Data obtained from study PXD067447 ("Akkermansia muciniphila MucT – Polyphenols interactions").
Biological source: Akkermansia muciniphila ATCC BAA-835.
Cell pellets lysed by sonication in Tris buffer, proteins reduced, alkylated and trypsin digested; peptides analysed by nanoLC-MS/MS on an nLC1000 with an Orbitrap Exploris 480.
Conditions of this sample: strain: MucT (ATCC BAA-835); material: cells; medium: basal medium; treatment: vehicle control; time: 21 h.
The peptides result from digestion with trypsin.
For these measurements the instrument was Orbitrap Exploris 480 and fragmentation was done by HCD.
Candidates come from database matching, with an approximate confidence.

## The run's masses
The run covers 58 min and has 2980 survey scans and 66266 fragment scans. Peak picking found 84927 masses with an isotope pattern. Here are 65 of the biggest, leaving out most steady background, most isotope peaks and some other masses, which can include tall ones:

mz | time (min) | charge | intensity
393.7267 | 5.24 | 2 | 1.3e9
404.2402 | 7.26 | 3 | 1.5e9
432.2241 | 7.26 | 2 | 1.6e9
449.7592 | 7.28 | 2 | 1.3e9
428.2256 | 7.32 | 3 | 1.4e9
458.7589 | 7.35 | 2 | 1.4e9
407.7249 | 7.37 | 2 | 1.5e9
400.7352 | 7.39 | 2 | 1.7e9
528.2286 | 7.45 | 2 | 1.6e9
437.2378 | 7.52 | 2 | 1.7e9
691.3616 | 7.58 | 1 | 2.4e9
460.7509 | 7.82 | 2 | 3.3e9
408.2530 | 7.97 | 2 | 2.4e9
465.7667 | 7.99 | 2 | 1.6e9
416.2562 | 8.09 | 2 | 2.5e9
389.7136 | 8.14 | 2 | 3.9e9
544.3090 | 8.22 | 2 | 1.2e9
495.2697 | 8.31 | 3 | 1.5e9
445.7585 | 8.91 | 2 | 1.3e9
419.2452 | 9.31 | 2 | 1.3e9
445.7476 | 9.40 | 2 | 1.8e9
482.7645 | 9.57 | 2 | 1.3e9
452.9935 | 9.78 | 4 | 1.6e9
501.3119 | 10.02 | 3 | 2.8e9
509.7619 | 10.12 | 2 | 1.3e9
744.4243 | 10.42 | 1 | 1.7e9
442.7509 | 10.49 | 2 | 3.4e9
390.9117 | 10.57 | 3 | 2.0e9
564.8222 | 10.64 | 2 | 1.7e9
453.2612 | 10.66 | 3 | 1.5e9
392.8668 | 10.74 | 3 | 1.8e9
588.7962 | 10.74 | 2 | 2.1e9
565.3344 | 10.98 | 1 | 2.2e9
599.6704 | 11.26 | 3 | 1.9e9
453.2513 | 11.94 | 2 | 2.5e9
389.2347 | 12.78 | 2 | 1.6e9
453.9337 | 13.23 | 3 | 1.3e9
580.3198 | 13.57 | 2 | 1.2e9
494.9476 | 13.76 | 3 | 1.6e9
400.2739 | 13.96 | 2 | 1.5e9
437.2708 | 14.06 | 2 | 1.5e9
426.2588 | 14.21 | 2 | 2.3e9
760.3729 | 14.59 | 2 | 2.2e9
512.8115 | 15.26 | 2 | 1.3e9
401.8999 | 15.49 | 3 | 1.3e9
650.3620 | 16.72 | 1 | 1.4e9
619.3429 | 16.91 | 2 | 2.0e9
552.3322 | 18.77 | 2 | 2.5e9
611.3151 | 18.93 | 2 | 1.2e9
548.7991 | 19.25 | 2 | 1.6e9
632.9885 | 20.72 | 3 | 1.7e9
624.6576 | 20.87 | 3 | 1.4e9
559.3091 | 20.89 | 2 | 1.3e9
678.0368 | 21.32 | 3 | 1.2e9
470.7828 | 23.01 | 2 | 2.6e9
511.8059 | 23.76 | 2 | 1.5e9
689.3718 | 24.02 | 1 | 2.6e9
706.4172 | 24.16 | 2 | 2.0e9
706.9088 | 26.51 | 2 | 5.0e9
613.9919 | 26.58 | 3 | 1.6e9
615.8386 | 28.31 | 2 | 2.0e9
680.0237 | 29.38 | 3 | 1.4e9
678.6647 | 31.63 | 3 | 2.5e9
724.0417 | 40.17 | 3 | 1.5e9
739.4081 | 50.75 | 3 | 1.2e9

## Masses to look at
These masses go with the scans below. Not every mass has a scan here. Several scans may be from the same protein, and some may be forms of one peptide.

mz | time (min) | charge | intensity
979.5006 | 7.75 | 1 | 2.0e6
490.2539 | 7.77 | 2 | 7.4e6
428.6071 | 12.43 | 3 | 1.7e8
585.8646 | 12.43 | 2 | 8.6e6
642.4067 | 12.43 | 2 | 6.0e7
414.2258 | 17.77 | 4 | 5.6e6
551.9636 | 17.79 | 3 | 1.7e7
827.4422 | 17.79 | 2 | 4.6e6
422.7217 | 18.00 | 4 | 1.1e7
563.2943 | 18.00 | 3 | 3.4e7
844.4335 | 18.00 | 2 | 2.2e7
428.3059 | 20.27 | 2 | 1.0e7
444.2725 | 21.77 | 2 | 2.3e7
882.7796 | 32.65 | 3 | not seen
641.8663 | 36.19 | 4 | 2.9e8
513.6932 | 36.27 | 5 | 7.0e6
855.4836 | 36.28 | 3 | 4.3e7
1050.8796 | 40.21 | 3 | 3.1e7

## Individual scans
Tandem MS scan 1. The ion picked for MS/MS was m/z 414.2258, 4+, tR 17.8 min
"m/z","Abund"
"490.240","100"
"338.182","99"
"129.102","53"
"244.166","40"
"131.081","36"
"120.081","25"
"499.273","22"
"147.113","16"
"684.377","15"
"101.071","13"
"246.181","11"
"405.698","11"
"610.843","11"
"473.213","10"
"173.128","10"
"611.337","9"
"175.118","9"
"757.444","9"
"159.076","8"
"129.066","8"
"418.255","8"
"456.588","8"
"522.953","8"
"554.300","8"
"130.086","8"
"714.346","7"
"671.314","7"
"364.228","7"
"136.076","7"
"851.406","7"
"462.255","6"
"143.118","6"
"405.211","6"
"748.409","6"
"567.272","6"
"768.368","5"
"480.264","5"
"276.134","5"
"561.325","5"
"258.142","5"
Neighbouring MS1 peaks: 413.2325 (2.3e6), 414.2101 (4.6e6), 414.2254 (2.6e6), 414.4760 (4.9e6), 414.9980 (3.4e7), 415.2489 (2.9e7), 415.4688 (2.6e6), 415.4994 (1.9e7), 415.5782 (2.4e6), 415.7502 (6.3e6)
Assignment: SAGAFLKKHFYEQK
Chance of being right: 99%
Explained peaks: {"y1+ +K": 147.113, "y4+ +YEQ": 567.272, "y5+ +F": 714.346, "y6+ +H": 851.406, "y8++ +KK": 554.300, "y9++ +L": 610.843, "y10++ +F": 684.377, "y10+++": 456.588, "y11+++ +A": 480.264, "y12++ +G": 748.409, "y12+++": 499.273, "y13+++ +A": 522.953, "b2+ +SA": 159.076, "y1-H2O+": 129.102, "y1-NH3+": 130.086, "y2-NH3+": 258.142, "b9-NH3++": 462.255, "a2+": 131.081, "GAF internal": 276.134, "Imm-Q": 101.071, "Imm-F": 120.081, "Imm-Y": 136.076}

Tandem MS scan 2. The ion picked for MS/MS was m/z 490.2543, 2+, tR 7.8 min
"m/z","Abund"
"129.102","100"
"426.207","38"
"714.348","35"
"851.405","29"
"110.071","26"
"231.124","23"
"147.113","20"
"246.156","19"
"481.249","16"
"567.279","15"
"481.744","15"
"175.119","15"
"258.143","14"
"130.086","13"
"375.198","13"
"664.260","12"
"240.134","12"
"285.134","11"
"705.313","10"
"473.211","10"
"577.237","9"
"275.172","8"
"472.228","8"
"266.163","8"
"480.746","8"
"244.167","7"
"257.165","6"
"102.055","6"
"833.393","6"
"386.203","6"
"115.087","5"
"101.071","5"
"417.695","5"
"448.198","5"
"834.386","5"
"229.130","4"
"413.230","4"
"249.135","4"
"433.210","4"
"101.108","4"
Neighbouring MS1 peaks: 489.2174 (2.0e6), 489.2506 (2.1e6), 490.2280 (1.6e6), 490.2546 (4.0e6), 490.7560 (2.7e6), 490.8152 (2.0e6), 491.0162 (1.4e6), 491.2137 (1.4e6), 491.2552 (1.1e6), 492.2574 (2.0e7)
Compared with scan 1, this peptide measures about 674.38 Da lighter. Shared peaks include that scan's y1+, y4+, y5+ and y6+.
Assignment: KHFYEQK
Chance of being right: 99%
Explained peaks: {"y1+ +K": 147.113, "y2+ +Q": 275.172, "y4+ +YE": 567.279, "y5+ +F": 714.348, "y6+ +H": 851.405, "y6++": 426.207, "b2+ +KH": 266.163, "b3+ +F": 413.230, "b6+ +YEQ": 833.393, "y1-H2O+": 129.102, "y1-NH3+": 130.086, "y2-NH3+": 258.143, "y3-H2O+": 386.203, "y6-NH3+": 834.386, "y6-NH3++": 417.695, "b2-NH3+": 249.135, "a1+": 101.108, "precursor-H2O++": 481.249, "precursor-NH3++": 481.744, "HF internal": 285.134, "HFY internal": 448.198, "HFYE internal": 577.237, "Imm-Q": 101.071, "Imm-E": 102.055, "Imm-H": 110.071}

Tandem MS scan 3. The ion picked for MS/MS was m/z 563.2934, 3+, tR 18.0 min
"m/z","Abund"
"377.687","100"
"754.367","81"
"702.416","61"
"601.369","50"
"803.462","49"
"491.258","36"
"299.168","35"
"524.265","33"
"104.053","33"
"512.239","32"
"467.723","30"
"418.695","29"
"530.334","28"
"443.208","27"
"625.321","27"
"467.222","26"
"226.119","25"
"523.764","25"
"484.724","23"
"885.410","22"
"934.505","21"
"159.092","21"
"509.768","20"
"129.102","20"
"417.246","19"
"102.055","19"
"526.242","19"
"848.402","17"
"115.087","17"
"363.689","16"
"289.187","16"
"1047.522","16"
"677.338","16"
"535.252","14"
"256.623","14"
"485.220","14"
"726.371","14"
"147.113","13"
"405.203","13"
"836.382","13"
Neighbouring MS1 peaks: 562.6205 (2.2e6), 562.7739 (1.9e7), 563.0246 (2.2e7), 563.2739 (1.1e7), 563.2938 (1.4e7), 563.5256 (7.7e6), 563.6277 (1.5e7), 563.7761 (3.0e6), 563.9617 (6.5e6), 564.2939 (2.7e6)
Assignment: MRHSLEMTTAIQAAK
Chance of being right: 99%
Explained peaks: {"y1+ +K": 147.113, "y3+ +AA": 289.187, "y4+ +Q": 417.246, "y5+ +I": 530.334, "y6+ +A": 601.369, "y7+ +T": 702.416, "y8+ +T": 803.462, "y9+ +M": 934.505, "b4+": 512.239, "b4++": 256.623, "b5+ +L": 625.321, "b6+ +E": 754.367, "b6++": 377.687, "b7+ +M": 885.410, "b7++": 443.208, "y1-H2O+": 129.102, "y10-NH3++": 523.764, "b8-H2O++": 484.724, "b8-NH3++": 485.220, "b9-H2O++": 535.252, "a6+": 726.371, "HSLE internal": 467.222, "Imm-E": 102.055, "Imm-M": 104.053}

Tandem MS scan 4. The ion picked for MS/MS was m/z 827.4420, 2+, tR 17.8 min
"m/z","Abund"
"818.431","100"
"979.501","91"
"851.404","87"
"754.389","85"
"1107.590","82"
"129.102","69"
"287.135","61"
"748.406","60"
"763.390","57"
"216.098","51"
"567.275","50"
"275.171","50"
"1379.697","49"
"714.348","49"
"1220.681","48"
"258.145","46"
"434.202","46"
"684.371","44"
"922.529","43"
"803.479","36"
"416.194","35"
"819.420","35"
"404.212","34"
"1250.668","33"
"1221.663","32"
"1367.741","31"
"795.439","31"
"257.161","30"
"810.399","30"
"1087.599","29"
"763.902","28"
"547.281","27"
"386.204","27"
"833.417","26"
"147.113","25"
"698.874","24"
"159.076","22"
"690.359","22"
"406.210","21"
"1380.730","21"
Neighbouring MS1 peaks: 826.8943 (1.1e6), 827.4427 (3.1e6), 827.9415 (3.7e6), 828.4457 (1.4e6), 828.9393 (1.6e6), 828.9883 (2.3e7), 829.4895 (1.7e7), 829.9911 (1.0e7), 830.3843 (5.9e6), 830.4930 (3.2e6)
Same neutral mass as scan 1, at another charge and at about the same time. The peaks in common include scan 1's b2+, y1+, y4+, y5+, y6+, y10++ and y12++.
Assignment: SAGAFLKKHFYEQK
Chance of being right: 99%
Explained peaks: {"y1+ +K": 147.113, "y2+ +Q": 275.171, "y3+ +E": 404.212, "y4+ +Y": 567.275, "y5+ +F": 714.348, "y6+ +H": 851.404, "y7+ +K": 979.501, "y8+ +K": 1107.590, "y9+ +L": 1220.681, "y10+ +F": 1367.741, "y10++": 684.371, "y12++ +GA": 748.406, "b2+ +SA": 159.076, "b3+ +G": 216.098, "b4+ +A": 287.135, "b5+ +F": 434.202, "b6+ +L": 547.281, "b8+ +KK": 803.479, "b10+ +HF": 1087.599, "b11+ +Y": 1250.668, "b12+ +E": 1379.697, "b12++": 690.359, "b13++ +Q": 754.389, "y1-H2O+": 129.102, "y2-H2O+": 257.161, "y2-NH3+": 258.145, "y3-H2O+": 386.204, "b5-H2O+": 416.194, "b9-H2O+": 922.529, "a5+": 406.210, "precursor-H2O++": 818.431}

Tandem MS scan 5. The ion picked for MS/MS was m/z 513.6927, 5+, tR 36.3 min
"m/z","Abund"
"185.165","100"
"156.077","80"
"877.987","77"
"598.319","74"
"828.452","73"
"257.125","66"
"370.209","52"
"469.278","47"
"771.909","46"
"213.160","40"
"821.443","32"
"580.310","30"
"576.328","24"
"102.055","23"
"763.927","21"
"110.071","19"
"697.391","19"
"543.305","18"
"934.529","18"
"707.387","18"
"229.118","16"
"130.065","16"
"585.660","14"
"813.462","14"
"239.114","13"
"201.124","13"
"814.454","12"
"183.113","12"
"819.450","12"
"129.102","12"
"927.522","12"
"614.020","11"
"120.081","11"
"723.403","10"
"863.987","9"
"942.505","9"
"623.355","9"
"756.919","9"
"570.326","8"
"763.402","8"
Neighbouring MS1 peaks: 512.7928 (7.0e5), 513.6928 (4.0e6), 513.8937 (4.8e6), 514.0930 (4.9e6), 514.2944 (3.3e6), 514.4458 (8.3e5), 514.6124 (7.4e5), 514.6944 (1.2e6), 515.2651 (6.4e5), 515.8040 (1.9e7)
Assignment: IVETRPLSKLKC[+71.0371]WELVEVLTH
Chance of being right: 35%
Explained peaks: {"y1+ +H": 156.077, "y2+ +T": 257.125, "y3+ +L": 370.209, "y4+ +V": 469.278, "y5+ +E": 598.319, "y6+ +V": 697.391, "b2+ +IV": 213.160, "b13++": 813.462, "b14++ +E": 877.987, "b14+++": 585.660, "b15++ +L": 934.529, "b15+++": 623.355, "y2-H2O+": 239.114, "y5-H2O+": 580.310, "a2+": 185.165, "LS-H2O internal": 183.113, "LS internal": 201.124, "VE internal": 229.118, "Imm-E": 102.055, "Imm-H": 110.071}

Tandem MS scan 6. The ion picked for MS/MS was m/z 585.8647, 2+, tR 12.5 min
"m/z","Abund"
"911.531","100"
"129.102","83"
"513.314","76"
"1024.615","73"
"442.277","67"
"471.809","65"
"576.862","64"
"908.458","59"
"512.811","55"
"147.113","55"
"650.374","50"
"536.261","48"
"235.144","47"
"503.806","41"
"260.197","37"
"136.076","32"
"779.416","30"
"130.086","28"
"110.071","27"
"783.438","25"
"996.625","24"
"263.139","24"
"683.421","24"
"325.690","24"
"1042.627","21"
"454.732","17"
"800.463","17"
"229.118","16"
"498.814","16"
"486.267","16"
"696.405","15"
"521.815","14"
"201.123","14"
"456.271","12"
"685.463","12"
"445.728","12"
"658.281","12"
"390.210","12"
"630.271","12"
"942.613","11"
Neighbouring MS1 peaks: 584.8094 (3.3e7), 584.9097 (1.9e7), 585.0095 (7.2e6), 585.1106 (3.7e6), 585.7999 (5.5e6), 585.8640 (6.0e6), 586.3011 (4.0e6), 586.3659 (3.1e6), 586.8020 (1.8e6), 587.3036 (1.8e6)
Assignment: VETRPLSKLK
Chance of being right: 99%
Explained peaks: {"y1+ +K": 147.113, "y2+ +L": 260.197, "y6+": 685.463, "y8+ +TR": 942.613, "y8++": 471.809, "b2+ +VE": 229.118, "b4+ +TR": 486.267, "b6+ +PL": 696.405, "b7+ +S": 783.438, "b8+ +K": 911.531, "b8++": 456.271, "b9+ +L": 1024.615, "b9++": 512.811, "y1-H2O+": 129.102, "y1-NH3+": 130.086, "b9-H2O++": 503.806, "a2+": 201.123, "a9+": 996.625, "precursor-H2O++": 576.862}

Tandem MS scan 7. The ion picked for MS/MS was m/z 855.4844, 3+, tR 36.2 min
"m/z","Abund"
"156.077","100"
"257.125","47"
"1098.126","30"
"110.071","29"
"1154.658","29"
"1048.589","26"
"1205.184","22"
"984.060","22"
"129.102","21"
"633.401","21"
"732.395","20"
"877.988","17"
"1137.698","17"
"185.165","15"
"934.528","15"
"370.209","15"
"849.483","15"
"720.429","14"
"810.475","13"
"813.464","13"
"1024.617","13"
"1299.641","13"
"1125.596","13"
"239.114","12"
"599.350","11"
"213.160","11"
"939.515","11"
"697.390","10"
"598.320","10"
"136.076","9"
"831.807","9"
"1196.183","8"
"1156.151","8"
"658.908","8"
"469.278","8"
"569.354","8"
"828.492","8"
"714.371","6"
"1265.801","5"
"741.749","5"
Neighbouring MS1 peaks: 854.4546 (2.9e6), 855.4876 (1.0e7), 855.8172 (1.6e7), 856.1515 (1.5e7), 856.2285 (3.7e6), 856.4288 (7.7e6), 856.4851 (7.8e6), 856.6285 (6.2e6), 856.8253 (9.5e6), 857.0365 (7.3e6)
Assignment: IVETRPLSKLKC[+71.0371]WELVEVLTH
Chance of being right: 90%
Explained peaks: {"y1+ +H": 156.077, "y2+ +T": 257.125, "y3+ +L": 370.209, "y4+ +V": 469.278, "y5+ +E": 598.320, "y6+ +V": 697.390, "y7+ +L": 810.475, "y8+ +E": 939.515, "y9+ +W": 1125.596, "y10+ +C[+71.0371]": 1299.641, "y11++ +K": 714.371, "y18+++": 741.749, "b2+ +IV": 213.160, "b5+ +ETR": 599.350, "b9+": 1024.617, "b10+ +L": 1137.698, "b10++": 569.354, "b11+ +K": 1265.801, "b11++": 633.401, "b12++ +C[+71.0371]": 720.429, "b13++ +W": 813.464, "b14++ +E": 877.988, "b15++ +L": 934.528, "b16++ +V": 984.060, "b17++ +E": 1048.589, "b18++ +V": 1098.126, "b19++ +L": 1154.658, "b20++ +T": 1205.184, "y2-H2O+": 239.114, "b20-H2O++": 1196.183, "a2+": 185.165, "precursor-H2O+++": 849.483, "Imm-H": 110.071}

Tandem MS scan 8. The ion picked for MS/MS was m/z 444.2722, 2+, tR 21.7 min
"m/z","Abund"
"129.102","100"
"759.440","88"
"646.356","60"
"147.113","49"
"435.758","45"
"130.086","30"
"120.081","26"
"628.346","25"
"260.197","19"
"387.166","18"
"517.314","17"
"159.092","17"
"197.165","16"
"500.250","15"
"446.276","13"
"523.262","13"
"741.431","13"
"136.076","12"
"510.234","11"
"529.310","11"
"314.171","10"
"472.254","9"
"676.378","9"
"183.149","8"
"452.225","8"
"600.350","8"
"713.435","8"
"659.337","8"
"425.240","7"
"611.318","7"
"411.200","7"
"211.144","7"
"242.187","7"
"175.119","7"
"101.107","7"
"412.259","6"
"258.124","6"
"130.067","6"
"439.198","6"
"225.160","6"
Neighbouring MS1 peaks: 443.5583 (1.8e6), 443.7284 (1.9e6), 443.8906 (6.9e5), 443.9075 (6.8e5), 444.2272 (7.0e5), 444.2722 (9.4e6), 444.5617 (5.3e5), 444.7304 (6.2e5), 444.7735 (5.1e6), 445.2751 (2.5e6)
Assignment: KLEAWLK
Chance of being right: 99%
Explained peaks: {"y1+ +K": 147.113, "y2+ +L": 260.197, "y3+ +W": 446.276, "y4+ +A": 517.314, "y5+ +E": 646.356, "y6+ +L": 759.440, "b2+ +KL": 242.187, "b5+ +EAW": 628.346, "b6+ +L": 741.431, "y1-H2O+": 129.102, "y1-NH3+": 130.086, "b2-NH3+": 225.160, "b4-NH3+": 425.240, "b5-NH3+": 611.318, "a1+": 101.107, "a5+": 600.350, "a6+": 713.435, "precursor-NH3++": 435.758, "AW internal": 258.124, "LEA internal": 314.171, "EAW internal": 387.166, "LEAW internal": 500.250, "Imm-W": 159.092}

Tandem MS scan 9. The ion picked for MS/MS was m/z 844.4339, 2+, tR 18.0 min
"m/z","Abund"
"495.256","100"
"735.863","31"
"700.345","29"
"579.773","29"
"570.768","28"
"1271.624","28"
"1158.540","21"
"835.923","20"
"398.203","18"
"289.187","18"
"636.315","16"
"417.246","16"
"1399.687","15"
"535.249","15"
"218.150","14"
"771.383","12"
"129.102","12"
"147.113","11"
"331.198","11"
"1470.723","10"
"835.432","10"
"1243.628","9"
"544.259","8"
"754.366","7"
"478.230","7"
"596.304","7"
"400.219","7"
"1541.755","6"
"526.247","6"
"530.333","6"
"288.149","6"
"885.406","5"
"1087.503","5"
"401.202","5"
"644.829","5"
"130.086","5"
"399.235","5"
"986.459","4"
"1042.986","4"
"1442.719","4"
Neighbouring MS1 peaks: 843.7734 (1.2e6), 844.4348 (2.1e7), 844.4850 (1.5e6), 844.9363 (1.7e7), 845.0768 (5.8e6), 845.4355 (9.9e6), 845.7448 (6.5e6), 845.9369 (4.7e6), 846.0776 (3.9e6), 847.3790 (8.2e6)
The same neutral mass as scan 3, at another charge and at about the same time. Recurring here: that scan's b6+, b7+, y1+, y3+, y4+ and y5+.
Assignment: MRHSLEMTTAIQAAK
Chance of being right: 99%
Explained peaks: {"y1+ +K": 147.113, "y2+ +A": 218.150, "y3+ +A": 289.187, "y4+ +Q": 417.246, "y5+ +I": 530.333, "b2+ +MR": 288.149, "b6+": 754.366, "b7+ +M": 885.406, "b8+ +T": 986.459, "b9+ +T": 1087.503, "b9++": 544.259, "b10+ +A": 1158.540, "b10++": 579.773, "b11+ +I": 1271.624, "b11++": 636.315, "b12+ +Q": 1399.687, "b12++": 700.345, "b13+ +A": 1470.723, "b13++": 735.863, "b14+ +A": 1541.755, "b14++": 771.383, "y1-H2O+": 129.102, "y1-NH3+": 130.086, "y4-H2O+": 399.235, "y4-NH3+": 400.219, "b9-H2O++": 535.249, "b10-H2O++": 570.768, "a11+": 1243.628, "a13+": 1442.719, "precursor-H2O++": 835.432, "precursor-NH3++": 835.923}

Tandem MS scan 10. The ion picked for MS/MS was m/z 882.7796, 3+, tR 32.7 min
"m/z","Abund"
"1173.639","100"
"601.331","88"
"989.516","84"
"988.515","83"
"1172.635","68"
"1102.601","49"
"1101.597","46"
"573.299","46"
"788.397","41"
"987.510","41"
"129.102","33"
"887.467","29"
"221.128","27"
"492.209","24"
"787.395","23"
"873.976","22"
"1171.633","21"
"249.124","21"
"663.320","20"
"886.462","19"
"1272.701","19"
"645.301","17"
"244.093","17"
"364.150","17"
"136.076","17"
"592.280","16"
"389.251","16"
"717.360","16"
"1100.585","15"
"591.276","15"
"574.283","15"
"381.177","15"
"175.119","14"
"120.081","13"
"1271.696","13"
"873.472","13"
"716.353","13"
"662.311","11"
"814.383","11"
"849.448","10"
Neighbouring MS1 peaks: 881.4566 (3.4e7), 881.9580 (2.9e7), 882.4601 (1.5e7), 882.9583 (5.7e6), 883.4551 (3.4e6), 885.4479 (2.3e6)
Assignment: no reliable match
A peptide near this m/z would explain some peaks: TFDQVAITVADPDTIR/2 at m/z 881.45, with y1+ 175.119, b2+ 249.124, b3+ 364.150, y3+ 389.251, b4+ 492.209, b5+ 591.276, y5+ 601.331, b6+ 662.311, y6+ 716.353, y7+ 787.395, y8+ 886.462, y9+ 987.510, y11+ 1171.633

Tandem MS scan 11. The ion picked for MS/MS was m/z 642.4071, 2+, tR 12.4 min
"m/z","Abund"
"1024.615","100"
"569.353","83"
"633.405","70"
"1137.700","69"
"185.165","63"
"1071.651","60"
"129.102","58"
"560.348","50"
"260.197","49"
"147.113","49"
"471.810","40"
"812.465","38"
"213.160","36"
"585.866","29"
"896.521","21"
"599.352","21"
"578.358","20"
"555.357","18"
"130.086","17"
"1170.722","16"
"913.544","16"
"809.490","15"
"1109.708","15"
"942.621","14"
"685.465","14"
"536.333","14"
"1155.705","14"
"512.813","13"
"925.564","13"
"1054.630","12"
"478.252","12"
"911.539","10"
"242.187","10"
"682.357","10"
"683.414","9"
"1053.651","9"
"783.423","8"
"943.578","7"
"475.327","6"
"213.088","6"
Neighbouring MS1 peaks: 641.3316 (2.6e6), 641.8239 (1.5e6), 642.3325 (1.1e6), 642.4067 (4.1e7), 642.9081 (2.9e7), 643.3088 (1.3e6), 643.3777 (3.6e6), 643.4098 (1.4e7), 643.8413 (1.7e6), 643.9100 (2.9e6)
Against scan 6, this peptide measures about 113.08 Da heavier. The two peak together, so the shorter may have broken off the longer in the ion source. The peaks in common include that scan's y1+, y2+, y6+, y8+ and y8++. Shifted by that mass, divided by the ion's charge: scan 6's b4+ to 599.352 (b5+ here), b6+ to 809.490 (b7+ here), b7+ to 896.521 (b8+ here), b8+ to 1024.615 (b9+ here), b8++ to 512.813 (b9++ here).
Assignment: IVETRPLSKLK
Chance of being right: 99%
Explained peaks: {"y1+ +K": 147.113, "y2+ +L": 260.197, "y4+ +SK": 475.327, "y6+ +PL": 685.465, "y8+ +TR": 942.621, "y8++": 471.810, "y9+ +E": 1071.651, "y9++": 536.333, "y10+ +V": 1170.722, "y10++": 585.866, "b2+ +IV": 213.160, "b5+ +ETR": 599.352, "b7+ +PL": 809.490, "b8+ +S": 896.521, "b9+ +K": 1024.615, "b9++": 512.813, "b10+ +L": 1137.700, "b10++": 569.353, "y1-H2O+": 129.102, "y1-NH3+": 130.086, "y2-H2O+": 242.187, "y9-H2O+": 1053.651, "y9-NH3+": 1054.630, "b10-H2O++": 560.348, "a2+": 185.165, "a10+": 1109.708, "precursor-H2O++": 633.405}

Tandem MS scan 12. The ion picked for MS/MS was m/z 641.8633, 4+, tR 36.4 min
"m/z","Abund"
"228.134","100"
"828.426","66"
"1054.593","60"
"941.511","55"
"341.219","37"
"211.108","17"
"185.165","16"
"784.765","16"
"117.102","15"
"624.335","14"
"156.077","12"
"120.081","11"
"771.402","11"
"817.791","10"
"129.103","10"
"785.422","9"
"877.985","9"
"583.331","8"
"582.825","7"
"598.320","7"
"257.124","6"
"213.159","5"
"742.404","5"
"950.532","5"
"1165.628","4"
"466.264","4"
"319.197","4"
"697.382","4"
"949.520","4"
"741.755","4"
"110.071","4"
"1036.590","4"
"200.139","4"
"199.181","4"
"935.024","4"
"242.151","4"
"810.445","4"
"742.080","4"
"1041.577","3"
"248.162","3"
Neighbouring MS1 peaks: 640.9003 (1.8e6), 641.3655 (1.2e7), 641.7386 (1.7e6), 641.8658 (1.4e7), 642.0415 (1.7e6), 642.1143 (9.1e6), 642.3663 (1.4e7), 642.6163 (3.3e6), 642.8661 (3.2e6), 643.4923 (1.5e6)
Assignment: IVETRPLSKLKC[+71.0371]WELVEVLTH
Chance of being right: 30%
Explained peaks: {"y1+ +H": 156.077, "y2+ +T": 257.124, "y5+ +EVL": 598.320, "y6+ +V": 697.382, "y15++": 935.024, "y18+++ +TRP": 741.755, "y19+++ +E": 784.765, "y20+++ +V": 817.791, "b2+ +IV": 213.159, "b14++": 877.985, "a2+": 185.165, "Imm-H": 110.071}

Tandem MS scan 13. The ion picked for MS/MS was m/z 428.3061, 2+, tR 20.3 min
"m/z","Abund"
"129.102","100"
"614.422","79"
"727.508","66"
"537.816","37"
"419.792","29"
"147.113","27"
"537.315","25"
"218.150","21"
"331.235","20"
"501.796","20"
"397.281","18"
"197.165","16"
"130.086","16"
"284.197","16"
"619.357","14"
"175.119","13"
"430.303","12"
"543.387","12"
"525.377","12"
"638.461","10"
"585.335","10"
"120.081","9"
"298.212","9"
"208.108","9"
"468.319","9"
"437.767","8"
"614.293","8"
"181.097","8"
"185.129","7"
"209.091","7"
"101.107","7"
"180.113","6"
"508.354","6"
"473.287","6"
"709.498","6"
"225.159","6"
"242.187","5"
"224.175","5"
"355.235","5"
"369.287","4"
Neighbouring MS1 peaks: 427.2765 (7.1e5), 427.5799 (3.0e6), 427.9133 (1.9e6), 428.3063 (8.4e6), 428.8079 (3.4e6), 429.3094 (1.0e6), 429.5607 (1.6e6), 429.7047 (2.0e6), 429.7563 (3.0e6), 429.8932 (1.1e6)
Assignment: KLALVLAK
Chance of being right: 99%
Explained peaks: {"y1+ +K": 147.113, "y2+ +A": 218.150, "y3+ +L": 331.235, "y4+ +V": 430.303, "y5+ +L": 543.387, "y6+ +A": 614.422, "y7+ +L": 727.508, "b2+ +KL": 242.187, "b5+ +ALV": 525.377, "b6+ +L": 638.461, "b7+ +A": 709.498, "y1-H2O+": 129.102, "y1-NH3+": 130.086, "b2-H2O+": 224.175, "b2-NH3+": 225.159, "b5-NH3+": 508.354, "a1+": 101.107, "precursor-NH3++": 419.792, "LA internal": 185.129, "ALV internal": 284.197, "LAL internal": 298.212, "LALV internal": 397.281}

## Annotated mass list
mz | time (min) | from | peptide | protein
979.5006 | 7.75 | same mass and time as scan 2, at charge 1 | KHFYEQK | Inositol-1-monophosphatase (B2URI2)
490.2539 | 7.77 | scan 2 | KHFYEQK | Inositol-1-monophosphatase (B2URI2)
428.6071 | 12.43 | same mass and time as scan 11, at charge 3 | IVETRPLSKLK | rpsQ
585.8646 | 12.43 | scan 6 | VETRPLSKLK | rpsQ
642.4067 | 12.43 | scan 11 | IVETRPLSKLK | rpsQ
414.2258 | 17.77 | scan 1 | SAGAFLKKHFYEQK | Inositol-1-monophosphatase (B2URI2)
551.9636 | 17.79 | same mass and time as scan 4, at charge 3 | SAGAFLKKHFYEQK | Inositol-1-monophosphatase (B2URI2)
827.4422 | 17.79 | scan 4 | SAGAFLKKHFYEQK | Inositol-1-monophosphatase (B2URI2)
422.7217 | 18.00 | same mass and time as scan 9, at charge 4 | MRHSLEMTTAIQAAK | Inositol-1-monophosphatase (B2URI2)
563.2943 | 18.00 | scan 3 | MRHSLEMTTAIQAAK | Inositol-1-monophosphatase (B2URI2)
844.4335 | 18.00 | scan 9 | MRHSLEMTTAIQAAK | Inositol-1-monophosphatase (B2URI2)
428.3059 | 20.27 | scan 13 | KLALVLAK | Uncharacterized protein (B2UPU9)
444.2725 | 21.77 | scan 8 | KLEAWLK | Uncharacterized protein (B2UPU9)
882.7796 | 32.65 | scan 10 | unassigned | -
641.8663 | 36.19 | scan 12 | IVETRPLSKLKC[+71.0371]WELVEVLTH (only a guess) | rpsQ, if the peptide is right
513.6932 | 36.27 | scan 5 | IVETRPLSKLKC[+71.0371]WELVEVLTH (only a guess) | rpsQ, if the peptide is right
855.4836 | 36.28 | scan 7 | IVETRPLSKLKC[+71.0371]WELVEVLTH | rpsQ
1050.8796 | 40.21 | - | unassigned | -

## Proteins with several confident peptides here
- Scans 1, 2, 3, 4 and 9: 3 peptides of Inositol-1-monophosphatase (Amuc_1242, B2URI2). These scans cover residues 1-29 of its 254 residues.
- Scans 6, 7 and 11: 3 peptides of Small ribosomal subunit protein uS17 (rpsQ, B2UMT0). These scans cover residues 70-90 of its 90 residues. Scans 5 and 12 may belong here too.
- Scans 8 and 13: 2 peptides of Uncharacterized protein (Amuc_2170, B2UPU9). These scans cover residues 6-13 and 34-40 of its 47 residues.